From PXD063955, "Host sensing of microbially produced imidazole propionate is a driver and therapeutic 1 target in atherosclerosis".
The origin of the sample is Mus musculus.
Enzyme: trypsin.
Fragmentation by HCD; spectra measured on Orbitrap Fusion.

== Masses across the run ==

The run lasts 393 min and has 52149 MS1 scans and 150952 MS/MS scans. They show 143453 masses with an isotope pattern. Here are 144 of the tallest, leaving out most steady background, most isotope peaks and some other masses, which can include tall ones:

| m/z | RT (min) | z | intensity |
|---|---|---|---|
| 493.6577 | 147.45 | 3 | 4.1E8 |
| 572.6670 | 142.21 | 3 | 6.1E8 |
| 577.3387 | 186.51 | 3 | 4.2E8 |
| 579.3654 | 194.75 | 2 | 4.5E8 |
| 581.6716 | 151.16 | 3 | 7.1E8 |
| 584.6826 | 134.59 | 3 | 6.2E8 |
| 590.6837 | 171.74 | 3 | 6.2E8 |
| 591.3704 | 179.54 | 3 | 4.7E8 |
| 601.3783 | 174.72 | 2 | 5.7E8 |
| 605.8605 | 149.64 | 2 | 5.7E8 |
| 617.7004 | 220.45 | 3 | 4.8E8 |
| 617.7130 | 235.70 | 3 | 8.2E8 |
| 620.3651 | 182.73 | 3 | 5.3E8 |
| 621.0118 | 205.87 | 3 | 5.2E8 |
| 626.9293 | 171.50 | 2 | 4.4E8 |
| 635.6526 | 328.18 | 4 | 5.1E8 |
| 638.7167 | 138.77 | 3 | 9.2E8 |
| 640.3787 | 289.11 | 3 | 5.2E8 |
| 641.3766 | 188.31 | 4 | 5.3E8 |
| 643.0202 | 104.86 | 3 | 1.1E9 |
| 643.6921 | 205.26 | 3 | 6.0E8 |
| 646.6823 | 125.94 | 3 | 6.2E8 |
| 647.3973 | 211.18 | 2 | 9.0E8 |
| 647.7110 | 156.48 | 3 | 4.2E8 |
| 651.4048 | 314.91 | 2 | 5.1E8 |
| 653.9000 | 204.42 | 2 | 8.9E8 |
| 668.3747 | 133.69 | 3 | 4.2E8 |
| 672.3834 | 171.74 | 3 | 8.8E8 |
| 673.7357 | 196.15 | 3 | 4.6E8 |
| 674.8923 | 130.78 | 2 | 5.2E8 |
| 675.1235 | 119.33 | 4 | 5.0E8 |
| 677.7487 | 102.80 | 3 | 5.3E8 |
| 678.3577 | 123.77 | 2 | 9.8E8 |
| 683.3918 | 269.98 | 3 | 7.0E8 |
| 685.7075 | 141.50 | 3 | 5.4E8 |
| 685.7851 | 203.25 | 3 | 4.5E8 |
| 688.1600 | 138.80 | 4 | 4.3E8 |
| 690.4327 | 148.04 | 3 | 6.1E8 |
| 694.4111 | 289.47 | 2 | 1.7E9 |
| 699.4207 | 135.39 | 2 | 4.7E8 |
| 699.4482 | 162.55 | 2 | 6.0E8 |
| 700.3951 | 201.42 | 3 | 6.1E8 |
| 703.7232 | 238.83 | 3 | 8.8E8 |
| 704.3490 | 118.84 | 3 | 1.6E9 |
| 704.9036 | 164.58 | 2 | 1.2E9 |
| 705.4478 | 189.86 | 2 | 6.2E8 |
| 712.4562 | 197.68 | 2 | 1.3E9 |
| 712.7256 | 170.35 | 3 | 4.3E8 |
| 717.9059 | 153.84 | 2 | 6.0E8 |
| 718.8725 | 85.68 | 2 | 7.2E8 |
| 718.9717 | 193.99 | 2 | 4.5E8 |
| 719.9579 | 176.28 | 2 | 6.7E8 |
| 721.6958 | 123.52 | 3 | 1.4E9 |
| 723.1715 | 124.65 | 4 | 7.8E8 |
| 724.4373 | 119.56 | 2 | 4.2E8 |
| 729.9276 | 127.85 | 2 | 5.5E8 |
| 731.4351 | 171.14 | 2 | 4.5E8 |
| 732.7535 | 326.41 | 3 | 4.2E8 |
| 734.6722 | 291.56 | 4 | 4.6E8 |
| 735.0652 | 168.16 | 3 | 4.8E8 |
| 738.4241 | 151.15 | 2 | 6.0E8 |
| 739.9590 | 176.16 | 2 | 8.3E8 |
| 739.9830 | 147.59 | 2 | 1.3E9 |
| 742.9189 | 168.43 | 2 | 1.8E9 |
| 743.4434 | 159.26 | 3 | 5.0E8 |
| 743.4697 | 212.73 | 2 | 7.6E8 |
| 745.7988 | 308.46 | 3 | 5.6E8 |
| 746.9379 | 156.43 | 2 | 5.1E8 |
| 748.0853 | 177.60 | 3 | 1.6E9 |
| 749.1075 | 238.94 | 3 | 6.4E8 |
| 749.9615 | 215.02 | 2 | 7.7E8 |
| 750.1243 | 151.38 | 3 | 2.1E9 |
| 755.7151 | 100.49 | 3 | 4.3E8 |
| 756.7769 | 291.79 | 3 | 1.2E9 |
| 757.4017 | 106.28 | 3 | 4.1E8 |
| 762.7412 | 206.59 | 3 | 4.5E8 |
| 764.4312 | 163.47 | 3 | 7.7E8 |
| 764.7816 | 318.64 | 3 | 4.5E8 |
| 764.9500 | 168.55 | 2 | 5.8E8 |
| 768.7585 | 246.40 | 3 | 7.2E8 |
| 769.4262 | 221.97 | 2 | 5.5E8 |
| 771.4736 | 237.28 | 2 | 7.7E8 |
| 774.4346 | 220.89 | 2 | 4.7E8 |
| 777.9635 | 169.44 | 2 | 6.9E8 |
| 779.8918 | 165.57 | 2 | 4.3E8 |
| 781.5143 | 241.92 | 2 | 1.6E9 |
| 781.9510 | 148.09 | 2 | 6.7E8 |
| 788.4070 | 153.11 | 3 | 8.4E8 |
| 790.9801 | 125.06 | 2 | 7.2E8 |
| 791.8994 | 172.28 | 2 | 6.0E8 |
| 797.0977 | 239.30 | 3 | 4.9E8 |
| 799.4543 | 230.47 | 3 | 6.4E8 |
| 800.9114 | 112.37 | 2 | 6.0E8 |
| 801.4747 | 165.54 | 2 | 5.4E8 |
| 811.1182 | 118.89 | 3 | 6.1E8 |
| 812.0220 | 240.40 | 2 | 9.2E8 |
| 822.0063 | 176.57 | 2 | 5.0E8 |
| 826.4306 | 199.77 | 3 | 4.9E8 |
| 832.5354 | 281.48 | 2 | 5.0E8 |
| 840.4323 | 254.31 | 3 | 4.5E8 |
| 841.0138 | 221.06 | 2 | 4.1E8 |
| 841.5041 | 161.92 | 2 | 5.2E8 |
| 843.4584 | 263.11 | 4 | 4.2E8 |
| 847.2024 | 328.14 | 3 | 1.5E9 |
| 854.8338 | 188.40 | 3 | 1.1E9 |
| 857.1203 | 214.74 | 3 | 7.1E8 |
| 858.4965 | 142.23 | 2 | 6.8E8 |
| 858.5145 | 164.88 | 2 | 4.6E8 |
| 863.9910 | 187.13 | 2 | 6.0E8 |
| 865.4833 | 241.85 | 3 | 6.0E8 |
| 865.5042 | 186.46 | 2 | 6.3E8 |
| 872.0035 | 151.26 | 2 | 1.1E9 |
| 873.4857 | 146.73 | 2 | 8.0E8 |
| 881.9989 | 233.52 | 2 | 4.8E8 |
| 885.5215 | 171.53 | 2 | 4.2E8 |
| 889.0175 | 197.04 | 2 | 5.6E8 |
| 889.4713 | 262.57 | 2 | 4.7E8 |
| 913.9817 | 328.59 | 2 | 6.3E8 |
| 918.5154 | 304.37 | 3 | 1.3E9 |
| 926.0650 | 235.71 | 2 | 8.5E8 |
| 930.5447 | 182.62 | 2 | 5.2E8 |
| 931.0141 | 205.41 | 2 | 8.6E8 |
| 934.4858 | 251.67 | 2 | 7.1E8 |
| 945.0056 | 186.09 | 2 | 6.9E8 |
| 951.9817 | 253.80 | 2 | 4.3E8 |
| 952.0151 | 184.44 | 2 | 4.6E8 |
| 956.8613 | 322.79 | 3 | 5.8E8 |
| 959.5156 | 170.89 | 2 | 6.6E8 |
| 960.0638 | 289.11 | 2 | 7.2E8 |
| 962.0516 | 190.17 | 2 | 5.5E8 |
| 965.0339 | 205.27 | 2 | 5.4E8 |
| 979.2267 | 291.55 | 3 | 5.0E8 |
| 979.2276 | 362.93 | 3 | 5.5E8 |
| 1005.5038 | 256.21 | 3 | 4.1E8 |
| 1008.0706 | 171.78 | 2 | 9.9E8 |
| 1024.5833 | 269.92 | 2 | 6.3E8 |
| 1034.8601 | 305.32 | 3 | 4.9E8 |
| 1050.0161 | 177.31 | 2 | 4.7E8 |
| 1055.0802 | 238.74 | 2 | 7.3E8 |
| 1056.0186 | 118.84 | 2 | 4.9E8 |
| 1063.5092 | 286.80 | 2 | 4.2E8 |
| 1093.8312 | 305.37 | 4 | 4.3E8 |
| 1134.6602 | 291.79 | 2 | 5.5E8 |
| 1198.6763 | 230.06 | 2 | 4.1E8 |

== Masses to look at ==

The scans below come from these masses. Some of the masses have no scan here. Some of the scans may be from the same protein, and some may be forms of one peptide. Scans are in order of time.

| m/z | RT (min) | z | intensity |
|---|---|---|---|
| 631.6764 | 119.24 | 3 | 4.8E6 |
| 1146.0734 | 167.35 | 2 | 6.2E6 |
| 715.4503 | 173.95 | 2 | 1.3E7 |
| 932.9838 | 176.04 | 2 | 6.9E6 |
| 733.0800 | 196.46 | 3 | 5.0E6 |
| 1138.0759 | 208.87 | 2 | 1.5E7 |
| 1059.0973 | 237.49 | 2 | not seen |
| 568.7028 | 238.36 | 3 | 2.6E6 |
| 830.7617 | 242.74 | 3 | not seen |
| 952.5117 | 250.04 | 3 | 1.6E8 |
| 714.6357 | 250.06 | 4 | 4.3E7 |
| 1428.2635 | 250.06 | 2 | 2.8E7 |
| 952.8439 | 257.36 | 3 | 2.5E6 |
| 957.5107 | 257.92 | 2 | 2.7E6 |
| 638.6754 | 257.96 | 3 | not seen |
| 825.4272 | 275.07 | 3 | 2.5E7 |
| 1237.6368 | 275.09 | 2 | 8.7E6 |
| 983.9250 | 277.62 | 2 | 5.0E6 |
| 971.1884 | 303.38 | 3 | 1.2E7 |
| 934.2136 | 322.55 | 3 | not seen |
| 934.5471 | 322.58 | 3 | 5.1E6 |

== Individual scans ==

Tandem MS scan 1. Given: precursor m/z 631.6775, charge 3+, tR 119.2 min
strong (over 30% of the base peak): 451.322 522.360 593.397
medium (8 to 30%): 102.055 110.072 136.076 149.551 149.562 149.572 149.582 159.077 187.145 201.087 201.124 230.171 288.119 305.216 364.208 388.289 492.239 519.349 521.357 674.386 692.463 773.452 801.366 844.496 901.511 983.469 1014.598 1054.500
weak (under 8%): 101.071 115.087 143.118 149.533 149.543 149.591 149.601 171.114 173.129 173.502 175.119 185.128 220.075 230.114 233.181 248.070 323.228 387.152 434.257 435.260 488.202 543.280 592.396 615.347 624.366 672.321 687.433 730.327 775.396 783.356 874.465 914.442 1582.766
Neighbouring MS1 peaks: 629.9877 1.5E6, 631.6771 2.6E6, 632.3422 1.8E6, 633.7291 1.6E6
Interpreted peaks: y1 451.322, y2 522.360, y3 593.397, y4 692.463, b2 185.128, b5 543.280, b6 672.321, b7 801.366, b8 914.442, b7-18 783.356, b9-18 983.469, b10-18 1054.500, int. VA-28 143.118, int. SA 159.077, int. VA 171.114, int. IS-28 173.129, int. AE 201.087, int. IS 201.124, int. TQ 230.114, int. SAE 288.119, int. QEE 387.152, int. ETQE 488.202, Q immonium 101.071, E immonium 102.055, cleaved tag 305.216
Proposed peptide: LAETQEEISAEVAAK[TMTpro], probability 99%
Source protein: Putative RNA-binding protein Luc7-like 2 (Luc7l2, Q7TNC4)

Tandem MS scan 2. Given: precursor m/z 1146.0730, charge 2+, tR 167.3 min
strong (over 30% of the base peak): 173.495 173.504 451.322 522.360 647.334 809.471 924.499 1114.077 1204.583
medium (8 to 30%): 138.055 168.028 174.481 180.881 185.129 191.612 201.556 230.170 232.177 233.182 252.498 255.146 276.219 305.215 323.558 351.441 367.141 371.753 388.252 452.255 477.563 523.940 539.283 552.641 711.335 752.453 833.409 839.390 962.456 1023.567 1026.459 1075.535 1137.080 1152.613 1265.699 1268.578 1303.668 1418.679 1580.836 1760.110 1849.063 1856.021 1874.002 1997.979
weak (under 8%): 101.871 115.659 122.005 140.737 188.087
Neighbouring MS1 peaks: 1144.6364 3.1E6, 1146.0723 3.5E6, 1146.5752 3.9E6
Interpreted peaks: y1 451.322, y2 522.360, y4 752.453, y5 809.471, y6 924.499, y7 1023.567, y8 1152.613, y9 1265.699, y11 1580.836, b1 452.255, b2 539.283, b4 711.335, b6 1026.459, b8 1268.578, b4-64 647.334, b6-64 962.456, b8-64 1204.583, b10-64 1418.679, parent-64^2 1114.077, parent-18^2 1137.080, cleaved tag 305.215
Proposed peptide: [TMTpro]-M[Oxidation]SGDWELEVN[Deamidated]GTEAK[TMTpro], probability 99%
Source protein: Complement component 1 Q subcomponent-binding protein, mitochondrial (C1qbp, O35658)

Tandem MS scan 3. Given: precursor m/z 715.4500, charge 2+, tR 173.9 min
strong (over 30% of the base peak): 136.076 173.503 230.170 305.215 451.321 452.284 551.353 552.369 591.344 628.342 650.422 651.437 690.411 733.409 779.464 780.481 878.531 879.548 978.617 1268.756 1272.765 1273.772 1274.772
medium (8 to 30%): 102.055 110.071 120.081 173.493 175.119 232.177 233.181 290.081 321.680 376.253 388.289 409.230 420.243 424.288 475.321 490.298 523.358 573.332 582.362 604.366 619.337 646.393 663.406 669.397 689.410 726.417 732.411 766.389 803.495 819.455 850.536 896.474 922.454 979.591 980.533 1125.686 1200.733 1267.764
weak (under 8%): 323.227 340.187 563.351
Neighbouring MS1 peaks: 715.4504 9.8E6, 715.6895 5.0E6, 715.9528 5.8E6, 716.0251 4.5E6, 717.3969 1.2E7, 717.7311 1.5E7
Interpreted peaks: y1 451.321, y2 552.369, y3 651.437, y4 780.481, y5 879.548, y6 978.617, b1 452.284, b2 551.353, b3 650.422, b4 779.464, b5 878.531, a1 424.288, a2 523.358, a5 850.536, E immonium 102.055, F immonium 120.081, cleaved tag 305.215
Proposed peptide: [TMTpro]-FVVEVTK[TMTpro], probability 99%
Source protein: Complement component 1 Q subcomponent-binding protein, mitochondrial (C1qbp, O35658)

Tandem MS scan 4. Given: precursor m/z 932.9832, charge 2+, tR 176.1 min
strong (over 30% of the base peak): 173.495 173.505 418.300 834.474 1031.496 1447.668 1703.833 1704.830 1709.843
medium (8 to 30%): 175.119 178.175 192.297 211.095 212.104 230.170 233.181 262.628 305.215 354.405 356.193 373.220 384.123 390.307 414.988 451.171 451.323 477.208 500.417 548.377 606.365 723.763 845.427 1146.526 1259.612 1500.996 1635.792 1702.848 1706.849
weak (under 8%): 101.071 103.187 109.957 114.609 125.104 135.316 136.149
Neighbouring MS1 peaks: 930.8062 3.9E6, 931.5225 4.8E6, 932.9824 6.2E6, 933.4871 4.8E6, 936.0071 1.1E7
Interpreted peaks: y1 175.119, y3 373.220, y7 845.427, y9 1031.496, y10 1146.526, y11 1259.612, y13 1447.668, b1 418.300, b3 606.365, b5 834.474, y3-17 356.193, a1 390.307, cleaved tag 305.215
Proposed peptide: [TMTpro]-IGMIDGEC[Carbamidomethyl]VVNPTR, probability 99%
Source protein: Polyribonucleotide nucleotidyltransferase 1, mitochondrial (Pnpt1, Q8K1R3)

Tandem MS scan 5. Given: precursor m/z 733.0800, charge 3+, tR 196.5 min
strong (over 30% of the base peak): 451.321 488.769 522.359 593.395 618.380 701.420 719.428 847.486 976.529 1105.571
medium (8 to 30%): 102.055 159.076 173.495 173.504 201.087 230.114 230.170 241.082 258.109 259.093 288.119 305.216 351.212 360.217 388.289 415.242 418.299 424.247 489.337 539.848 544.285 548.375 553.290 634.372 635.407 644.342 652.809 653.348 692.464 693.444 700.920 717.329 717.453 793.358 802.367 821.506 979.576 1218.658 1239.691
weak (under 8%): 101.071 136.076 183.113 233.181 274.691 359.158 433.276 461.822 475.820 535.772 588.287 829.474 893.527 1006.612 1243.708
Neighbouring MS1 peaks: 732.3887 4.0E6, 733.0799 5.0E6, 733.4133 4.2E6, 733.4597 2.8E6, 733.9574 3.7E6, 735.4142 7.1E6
Compared with scan 1, the neutral mass is about 304.21 Da heavier. The peaks in common include that scan's y1, y2, y3 and y4. Shifted by that mass: scan 1's b2 to 489.337, b5 to 847.486, b6 to 976.529, b7 to 1105.571, b8 to 1218.658.
Interpreted peaks: y1 451.321, y2 522.359, y3 593.395, y4 692.464, y5 821.506, y7 979.576, b1 418.299, b2 489.337, b3 618.380, b4 719.428, b5 847.486, b6 976.529, b7 1105.571, b8 1218.658, b4-18 701.420, b5-18 829.474, int. SA 159.076, int. AE 201.087, int. TQ 230.114, int. EE-18 241.082, int. QE 258.109, int. EE 259.093, int. SAE 288.119, int. ETQ 359.158, Q immonium 101.071, E immonium 102.055, cleaved tag 305.216
Proposed peptide: [TMTpro]-LAETQEEISAEVAAK[TMTpro], probability 99%
Source protein: Putative RNA-binding protein Luc7-like 2 (Luc7l2, Q7TNC4)

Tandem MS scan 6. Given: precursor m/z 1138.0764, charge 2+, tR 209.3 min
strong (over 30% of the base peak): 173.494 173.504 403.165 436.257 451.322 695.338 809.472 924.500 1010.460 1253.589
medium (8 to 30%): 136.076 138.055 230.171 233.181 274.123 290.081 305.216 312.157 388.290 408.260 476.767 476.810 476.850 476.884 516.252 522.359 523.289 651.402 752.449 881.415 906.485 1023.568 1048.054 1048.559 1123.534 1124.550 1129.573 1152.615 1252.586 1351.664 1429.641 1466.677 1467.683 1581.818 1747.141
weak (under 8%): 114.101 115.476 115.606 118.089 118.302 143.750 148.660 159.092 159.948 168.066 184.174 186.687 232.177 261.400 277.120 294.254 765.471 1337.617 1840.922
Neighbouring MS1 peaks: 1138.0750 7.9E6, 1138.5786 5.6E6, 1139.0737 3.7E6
Compared with scan 2, this peptide measures about 15.99 Da lighter. Recurring here: scan 2's y1, y2, y4, y5, y6, y7 and y8. Shifted by that mass: that scan's b1 to 436.257, b2 to 523.289, b4 to 695.338, b6 to 1010.460, b8 to 1252.586.
Interpreted peaks: y1 451.322, y2 522.359, y3 651.402, y4 752.449, y5 809.472, y6 924.500, y7 1023.568, y8 1152.615, b1 436.257, b2 523.289, b4 695.338, b5 881.415, b6 1010.460, b8 1252.586, b9 1351.664, b10 1466.677, y6-18 906.485, a1 408.260, parent-17^2 1129.573, W immonium 159.092, cleaved tag 305.216, b8 iso1 1253.589, b10 iso1 1467.683
Proposed peptide: [TMTpro]-MSGDWELEVN[Deamidated]GTEAK[TMTpro], probability 99%
Source protein: Complement component 1 Q subcomponent-binding protein, mitochondrial (C1qbp, O35658)

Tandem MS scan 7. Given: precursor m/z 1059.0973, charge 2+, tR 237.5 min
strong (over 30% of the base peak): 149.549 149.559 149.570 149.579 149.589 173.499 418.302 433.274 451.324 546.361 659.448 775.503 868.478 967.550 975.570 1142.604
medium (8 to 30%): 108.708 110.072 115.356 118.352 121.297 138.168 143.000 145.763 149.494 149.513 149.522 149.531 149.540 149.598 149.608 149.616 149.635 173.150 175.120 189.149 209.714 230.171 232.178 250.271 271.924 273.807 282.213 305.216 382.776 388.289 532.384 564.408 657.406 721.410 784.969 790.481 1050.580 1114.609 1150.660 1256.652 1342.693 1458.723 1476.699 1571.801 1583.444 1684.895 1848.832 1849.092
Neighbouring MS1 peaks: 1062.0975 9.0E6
Interpreted peaks: y1 451.324, y2 564.408, y4 775.503, y7 1150.660, b1 418.302, b4 721.410, b5 868.478, b6 967.550, b7 1114.609, b9 1342.693, parent-17^2 1050.580, cleaved tag 305.216
Proposed peptide: [TMTpro]-LSSEFVFNNPNIK[TMTpro], probability 99%
Source protein: Iron-sulfur cluster assembly 1 homolog, mitochondrial (Isca1, Q9D924)

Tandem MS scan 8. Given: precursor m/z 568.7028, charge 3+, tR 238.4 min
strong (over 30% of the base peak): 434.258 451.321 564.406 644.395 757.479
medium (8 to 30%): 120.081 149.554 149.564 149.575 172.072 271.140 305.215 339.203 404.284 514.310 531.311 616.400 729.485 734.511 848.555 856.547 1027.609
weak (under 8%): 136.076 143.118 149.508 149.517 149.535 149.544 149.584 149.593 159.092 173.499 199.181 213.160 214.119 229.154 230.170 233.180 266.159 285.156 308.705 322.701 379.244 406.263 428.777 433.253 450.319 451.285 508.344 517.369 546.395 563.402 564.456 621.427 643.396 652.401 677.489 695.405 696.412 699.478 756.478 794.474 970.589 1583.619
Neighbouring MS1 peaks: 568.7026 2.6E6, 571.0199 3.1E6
Interpreted peaks: y1 451.321, y2 564.406, y3 677.489, y4 734.511, b1 434.258, b2 531.311, b3 644.395, b7^2 514.310, y2-18 546.395, a1 406.263, a3 616.400, cleaved tag 305.215
Proposed peptide: [TMTpro]-Q[Deamidated]PLRGIGILK[TMTpro], probability 99%
Source protein: COP9 signalosome complex subunit 3 (Cops3, O88543)

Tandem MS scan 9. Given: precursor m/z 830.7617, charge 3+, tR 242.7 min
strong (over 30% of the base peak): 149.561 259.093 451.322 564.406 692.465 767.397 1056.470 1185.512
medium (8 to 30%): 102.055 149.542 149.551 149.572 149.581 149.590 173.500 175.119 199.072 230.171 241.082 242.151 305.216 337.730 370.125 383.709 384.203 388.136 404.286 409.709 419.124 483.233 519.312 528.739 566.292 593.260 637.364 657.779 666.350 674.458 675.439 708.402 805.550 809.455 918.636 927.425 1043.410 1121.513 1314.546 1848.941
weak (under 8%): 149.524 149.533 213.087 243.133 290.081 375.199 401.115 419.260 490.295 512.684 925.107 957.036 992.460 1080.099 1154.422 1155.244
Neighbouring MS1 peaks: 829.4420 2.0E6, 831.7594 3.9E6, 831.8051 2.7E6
Interpreted peaks: y1 451.322, y2 564.406, y3 692.465, y4 805.550, y5 918.636, b1 404.286, b2 519.312, b3 666.350, b4 767.397, b5 927.425, b6 1056.470, b7 1185.512, b8 1314.546, y3-18 674.458, y3-17 675.439, b7-64 1121.513, int. EE-18 241.082, int. LQ 242.151, int. EL 243.133, int. EE 259.093, int. C[Carbamidomethyl]E 290.081, int. EEE-18 370.125, int. EEE 388.136, int. C[Carbamidomethyl]EE-18 401.115, int. C[Carbamidomethyl]EE 419.124, E immonium 102.055, cleaved tag 305.216
Proposed peptide: [TMTpro]-VDM[Oxidation]TC[Carbamidomethyl]EEEEELLQLK[TMTpro], probability 99%
Source protein: Peptidyl-prolyl cis-trans isomerase FKBP8 (Fkbp8, O35465)

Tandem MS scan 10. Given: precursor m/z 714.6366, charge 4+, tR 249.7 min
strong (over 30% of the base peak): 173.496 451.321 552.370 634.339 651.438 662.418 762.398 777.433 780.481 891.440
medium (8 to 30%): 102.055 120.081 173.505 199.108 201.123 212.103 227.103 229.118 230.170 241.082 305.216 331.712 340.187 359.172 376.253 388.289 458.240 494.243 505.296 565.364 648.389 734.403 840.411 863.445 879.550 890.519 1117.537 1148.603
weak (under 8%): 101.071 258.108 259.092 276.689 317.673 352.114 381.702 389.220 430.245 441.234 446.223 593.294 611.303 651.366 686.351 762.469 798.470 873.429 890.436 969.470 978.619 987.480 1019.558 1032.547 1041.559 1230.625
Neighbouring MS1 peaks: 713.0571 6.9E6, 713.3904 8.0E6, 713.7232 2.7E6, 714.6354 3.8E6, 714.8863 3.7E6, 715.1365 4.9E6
Relative to scan 3, the neutral mass is about 1425.63 Da heavier. The peaks in common include scan 3's y1, y2, y3, y4, y5 and y6.
Interpreted peaks: y1 451.321, y2 552.370, y2^2 276.689, y3 651.438, y4 780.481, y5 879.550, y6 978.619, b1 376.253, b2 505.296, b3 634.339, b4 762.398, b5 891.440, b7 1117.537, b8 1230.625, y4-18 762.469, b5-18 873.429, a4 734.403, a5 863.445, int. TP 199.108, int. VT 201.123, int. PN 212.103, int. EP 227.103, int. VE 229.118, int. EE-18 241.082, int. EQ 258.108, int. EE 259.092, int. PEL 340.187, int. PNF 359.172, int. PELT 441.234, int. PNFV 458.240, int. PNFVVE 686.351, Q immonium 101.071, E immonium 102.055, F immonium 120.081, cleaved tag 305.216
Proposed peptide: [TMTpro]-AEEQEPELTSTPNFVVEVTK[TMTpro], probability 99%
Source protein: a variant or close relative of Complement component 1 Q subcomponent-binding protein, mitochondrial (C1qbp, O35658)

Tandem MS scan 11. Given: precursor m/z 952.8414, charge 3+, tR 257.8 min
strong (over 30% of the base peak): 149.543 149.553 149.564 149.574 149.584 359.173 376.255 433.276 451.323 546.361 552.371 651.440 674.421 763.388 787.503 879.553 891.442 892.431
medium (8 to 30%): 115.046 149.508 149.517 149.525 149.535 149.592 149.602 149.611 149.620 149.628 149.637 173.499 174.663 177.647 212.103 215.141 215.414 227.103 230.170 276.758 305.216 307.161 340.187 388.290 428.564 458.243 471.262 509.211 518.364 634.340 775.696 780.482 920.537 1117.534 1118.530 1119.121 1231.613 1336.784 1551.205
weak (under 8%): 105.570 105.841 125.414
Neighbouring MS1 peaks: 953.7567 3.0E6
Compared with scan 10, this peptide measures about 0.99 Da heavier. The peaks in common include scan 10's b1, b3, y1, y2, y3, y4 and y5. Moved by the same mass: scan 10's b4 to 763.388, b5 to 892.431, b7 to 1118.530, b8 to 1231.613.
Interpreted peaks: y1 451.323, y2 552.371, y3 651.440, y4 780.482, y5 879.553, y9 1336.784, b1 376.255, b3 634.340, b4 763.388, b5 892.431, b7 1118.530, b8 1231.613, int. PEL 340.187, int. PNF 359.173, int. PNFV 458.243, cleaved tag 305.216
Proposed peptide: [TMTpro]-AEEQ[Deamidated]EPELTSTPNFVVEVTK[TMTpro], probability 99%
Source protein: a variant or close relative of Complement component 1 Q subcomponent-binding protein, mitochondrial (C1qbp, O35658)

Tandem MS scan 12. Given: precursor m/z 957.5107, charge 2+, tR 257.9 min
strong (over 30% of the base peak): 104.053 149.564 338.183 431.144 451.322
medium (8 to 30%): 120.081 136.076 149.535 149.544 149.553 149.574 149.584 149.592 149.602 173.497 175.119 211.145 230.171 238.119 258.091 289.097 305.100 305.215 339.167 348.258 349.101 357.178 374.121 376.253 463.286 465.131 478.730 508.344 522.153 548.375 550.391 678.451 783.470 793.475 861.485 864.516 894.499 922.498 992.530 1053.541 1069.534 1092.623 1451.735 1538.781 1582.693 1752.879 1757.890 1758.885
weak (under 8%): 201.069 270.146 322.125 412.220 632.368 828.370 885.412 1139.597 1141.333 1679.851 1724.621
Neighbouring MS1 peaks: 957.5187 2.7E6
Interpreted peaks: y1 175.119, y2 338.183, y7 861.485, y8 992.530, y9 1139.597, y12 1451.735, y13 1538.781, b1 376.253, b2 463.286, b6 922.498, b7 1053.541, a1 348.258, a6 894.499, M immonium 104.053, F immonium 120.081, Y immonium 136.076, cleaved tag 305.215
Proposed peptide: [TMTpro]-ASPSQFMPLVVDYR, probability 99%
Source protein: Polyribonucleotide nucleotidyltransferase 1, mitochondrial (Pnpt1, Q8K1R3)

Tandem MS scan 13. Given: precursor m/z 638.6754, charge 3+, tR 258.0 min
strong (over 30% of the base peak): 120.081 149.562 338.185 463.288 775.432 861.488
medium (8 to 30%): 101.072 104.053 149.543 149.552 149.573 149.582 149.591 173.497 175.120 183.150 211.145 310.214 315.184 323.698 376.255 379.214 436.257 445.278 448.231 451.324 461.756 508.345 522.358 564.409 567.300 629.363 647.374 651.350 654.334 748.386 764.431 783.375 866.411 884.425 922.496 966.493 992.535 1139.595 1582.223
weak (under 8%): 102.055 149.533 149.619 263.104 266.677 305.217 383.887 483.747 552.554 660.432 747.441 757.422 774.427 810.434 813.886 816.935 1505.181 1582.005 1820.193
The same neutral mass as scan 12, at another charge and at about the same time. The peaks in common include scan 12's b1, b2, b6, y1, y2, y7, y8 and y9.
Interpreted peaks: y1 175.120, y2 338.185, y5 651.350, y6 764.431, y7 861.488, y8 992.535, y9 1139.595, b1 376.255, b2 463.288, b4 647.374, b5 775.432, b6 922.496, b2-18 445.278, b4-18 629.363, b5-18 757.422, a5 747.441, int. PL-28 183.150, int. PL 211.145, int. PLV 310.214, Q immonium 101.072, M immonium 104.053, F immonium 120.081, cleaved tag 305.217
Proposed peptide: [TMTpro]-ASPSQFMPLVVDYR, probability 99%
Source protein: Polyribonucleotide nucleotidyltransferase 1, mitochondrial (Pnpt1, Q8K1R3)

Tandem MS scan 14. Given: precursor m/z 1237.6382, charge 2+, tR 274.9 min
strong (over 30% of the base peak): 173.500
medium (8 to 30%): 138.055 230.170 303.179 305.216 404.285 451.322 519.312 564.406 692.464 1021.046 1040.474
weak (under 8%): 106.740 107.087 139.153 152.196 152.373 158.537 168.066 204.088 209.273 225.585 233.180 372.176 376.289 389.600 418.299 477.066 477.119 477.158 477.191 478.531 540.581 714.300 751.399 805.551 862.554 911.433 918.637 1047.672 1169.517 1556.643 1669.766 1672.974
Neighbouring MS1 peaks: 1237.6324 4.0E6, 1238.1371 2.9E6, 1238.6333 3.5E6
Against scan 9, the neutral mass is about 16.00 Da lighter. Recurring here: that scan's b1, b2, y1, y2, y3, y4 and y5. Shifted by that mass: scan 9's b4 to 751.399, b5 to 911.433, b6 to 1040.474, b7 to 1169.517.
Interpreted peaks: y1 451.322, y2 564.406, y3 692.464, y4 805.551, y5 918.637, y6 1047.672, b1 404.285, b2 519.312, b4 751.399, b5 911.433, b6 1040.474, b7 1169.517, b10 1556.643, a1 376.289, int. EEL 372.176, cleaved tag 305.216
Proposed peptide: [TMTpro]-VDMTC[Carbamidomethyl]EEEEELLQLK[TMTpro], probability 99%
Source protein: Peptidyl-prolyl cis-trans isomerase FKBP8 (Fkbp8, O35465)

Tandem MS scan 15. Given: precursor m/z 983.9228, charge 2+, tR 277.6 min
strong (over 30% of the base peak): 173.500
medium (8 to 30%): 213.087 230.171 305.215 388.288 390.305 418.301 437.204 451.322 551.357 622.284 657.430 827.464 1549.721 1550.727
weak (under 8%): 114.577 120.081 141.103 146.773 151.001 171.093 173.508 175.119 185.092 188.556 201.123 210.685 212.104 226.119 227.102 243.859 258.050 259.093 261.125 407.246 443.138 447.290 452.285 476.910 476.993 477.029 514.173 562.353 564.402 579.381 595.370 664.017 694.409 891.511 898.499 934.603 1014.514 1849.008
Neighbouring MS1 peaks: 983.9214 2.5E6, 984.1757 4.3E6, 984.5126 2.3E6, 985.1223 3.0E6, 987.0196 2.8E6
Interpreted peaks: no ion series assigned
Proposed peptide: unknown

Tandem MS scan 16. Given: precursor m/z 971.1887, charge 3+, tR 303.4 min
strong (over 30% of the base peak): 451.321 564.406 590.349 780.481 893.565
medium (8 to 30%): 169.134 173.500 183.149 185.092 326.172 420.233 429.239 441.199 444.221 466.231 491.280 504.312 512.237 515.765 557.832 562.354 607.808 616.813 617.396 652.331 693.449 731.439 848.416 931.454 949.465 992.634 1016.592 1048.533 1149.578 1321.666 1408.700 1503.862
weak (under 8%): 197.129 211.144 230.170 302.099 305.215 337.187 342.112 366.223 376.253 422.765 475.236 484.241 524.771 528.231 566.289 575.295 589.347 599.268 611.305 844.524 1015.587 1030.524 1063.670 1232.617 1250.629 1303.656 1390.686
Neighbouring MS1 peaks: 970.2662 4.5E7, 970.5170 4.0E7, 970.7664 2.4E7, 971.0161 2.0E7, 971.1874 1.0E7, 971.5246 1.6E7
Interpreted peaks: no ion series assigned
Proposed peptide: none found

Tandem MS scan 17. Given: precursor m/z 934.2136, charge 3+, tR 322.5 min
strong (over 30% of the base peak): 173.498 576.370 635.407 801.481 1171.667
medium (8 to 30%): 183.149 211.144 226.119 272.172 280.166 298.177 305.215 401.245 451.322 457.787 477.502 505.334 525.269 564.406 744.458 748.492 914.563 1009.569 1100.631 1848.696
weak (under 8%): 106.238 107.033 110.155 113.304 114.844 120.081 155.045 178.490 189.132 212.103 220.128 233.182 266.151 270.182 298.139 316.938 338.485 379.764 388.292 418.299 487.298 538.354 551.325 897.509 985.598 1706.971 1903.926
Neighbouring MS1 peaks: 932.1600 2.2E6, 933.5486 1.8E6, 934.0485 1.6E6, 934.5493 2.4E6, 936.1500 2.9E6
Interpreted peaks: y1 451.322, y2 538.354, y3 635.407, y4 748.492, y6 1009.569, b2 505.334, b3 576.370, b5 744.458, b6 801.481, b7 914.563, b8 985.598, b9 1100.631, b10 1171.667, int. PL-28 183.149, int. PL 211.144, int. PAG 226.119, int. PLS-18 280.166, int. PLS 298.177, int. PAGIAD 525.269, cleaved tag 305.215
Proposed peptide: [TMTpro]-SLAPAGIADAPLSPLLTC[Carbamidomethyl]IPSK[TMTpro], probability 99%
Source protein: Centromere protein N (Cenpn, Q9CZW2)

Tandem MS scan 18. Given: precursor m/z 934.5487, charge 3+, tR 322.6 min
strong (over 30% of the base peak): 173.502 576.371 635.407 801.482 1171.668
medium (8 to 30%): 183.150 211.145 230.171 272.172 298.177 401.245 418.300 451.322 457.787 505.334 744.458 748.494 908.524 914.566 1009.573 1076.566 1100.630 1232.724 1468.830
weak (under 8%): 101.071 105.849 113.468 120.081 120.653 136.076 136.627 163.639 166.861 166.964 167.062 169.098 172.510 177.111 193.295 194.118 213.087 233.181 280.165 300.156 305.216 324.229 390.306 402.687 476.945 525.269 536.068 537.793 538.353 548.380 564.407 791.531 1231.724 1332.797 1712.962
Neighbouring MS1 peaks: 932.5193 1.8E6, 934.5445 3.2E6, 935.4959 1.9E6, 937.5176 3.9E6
Interpreted peaks: y1 451.322, y2 538.353, y3 635.407, y4 748.494, y5 908.524, y6 1009.573, y9 1332.797, b2 505.334, b3 576.371, b5 744.458, b6 801.482, b7 914.566, b9 1100.630, b10 1171.668, b13 1468.830, a3 548.380, int. AP 169.098, int. PL-28 183.150, int. PL 211.145, int. PLS-18 280.165, int. PLS 298.177, int. IAD 300.156, int. PLL 324.229, int. PAGIAD 525.269, cleaved tag 305.216
Proposed peptide: [TMTpro]-SLAPAGIADAPLSPLLTC[Carbamidomethyl]IPSK[TMTpro] at M+1, probability 99%
Source protein: Centromere protein N (Cenpn, Q9CZW2)

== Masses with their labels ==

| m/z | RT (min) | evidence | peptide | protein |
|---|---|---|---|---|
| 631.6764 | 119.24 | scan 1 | LAETQEEISAEVAAK[TMTpro] | Luc7l2 |
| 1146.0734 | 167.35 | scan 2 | [TMTpro]-M[Oxidation]SGDWELEVN[Deamidated]GTEAK[TMTpro] | C1qbp |
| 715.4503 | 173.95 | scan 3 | [TMTpro]-FVVEVTK[TMTpro] | C1qbp |
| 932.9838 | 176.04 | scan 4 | [TMTpro]-IGMIDGEC[Carbamidomethyl]VVNPTR | Pnpt1 |
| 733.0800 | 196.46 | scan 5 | [TMTpro]-LAETQEEISAEVAAK[TMTpro] | Luc7l2 |
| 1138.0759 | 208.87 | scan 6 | [TMTpro]-MSGDWELEVN[Deamidated]GTEAK[TMTpro] | C1qbp |
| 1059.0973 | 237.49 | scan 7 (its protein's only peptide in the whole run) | [TMTpro]-LSSEFVFNNPNIK[TMTpro] | Isca1 (rests on one peptide) |
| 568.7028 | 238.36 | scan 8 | [TMTpro]-Q[Deamidated]PLRGIGILK[TMTpro] | Cops3 |
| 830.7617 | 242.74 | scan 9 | [TMTpro]-VDM[Oxidation]TC[Carbamidomethyl]EEEEELLQLK[TMTpro] | Fkbp8 |
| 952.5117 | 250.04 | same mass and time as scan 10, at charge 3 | [TMTpro]-AEEQEPELTSTPNFVVEVTK[TMTpro] | a variant or close relative of C1qbp |
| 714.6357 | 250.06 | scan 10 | [TMTpro]-AEEQEPELTSTPNFVVEVTK[TMTpro] | a variant or close relative of C1qbp |
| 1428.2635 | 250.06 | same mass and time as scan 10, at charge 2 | [TMTpro]-AEEQEPELTSTPNFVVEVTK[TMTpro] | a variant or close relative of C1qbp |
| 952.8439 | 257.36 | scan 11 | [TMTpro]-AEEQ[Deamidated]EPELTSTPNFVVEVTK[TMTpro] | a variant or close relative of C1qbp |
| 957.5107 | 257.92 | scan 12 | [TMTpro]-ASPSQFMPLVVDYR | Pnpt1 |
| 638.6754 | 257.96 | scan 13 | [TMTpro]-ASPSQFMPLVVDYR | Pnpt1 |
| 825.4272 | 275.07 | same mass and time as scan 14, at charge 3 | [TMTpro]-VDMTC[Carbamidomethyl]EEEEELLQLK[TMTpro] | Fkbp8 |
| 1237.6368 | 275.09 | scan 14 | [TMTpro]-VDMTC[Carbamidomethyl]EEEEELLQLK[TMTpro] | Fkbp8 |
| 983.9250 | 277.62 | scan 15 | not assigned | - |
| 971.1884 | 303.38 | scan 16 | not assigned | - |
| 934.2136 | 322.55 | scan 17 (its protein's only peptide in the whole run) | [TMTpro]-SLAPAGIADAPLSPLLTC[Carbamidomethyl]IPSK[TMTpro] | Cenpn (rests on one peptide) |
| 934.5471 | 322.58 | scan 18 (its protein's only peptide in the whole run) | [TMTpro]-SLAPAGIADAPLSPLLTC[Carbamidomethyl]IPSK[TMTpro] at M+1 | Cenpn (rests on one peptide) |

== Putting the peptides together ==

- Scans 2, 3, 6, 10 and 11: 3 peptides of Complement component 1 Q subcomponent-binding protein, mitochondrial (C1qbp, O35658) or of its close relatives.
- Scans 4, 12 and 13: 2 peptides of Polyribonucleotide nucleotidyltransferase 1, mitochondrial (Pnpt1, Q8K1R3). These scans cover residues 90-103 and 193-206 of its 783 residues.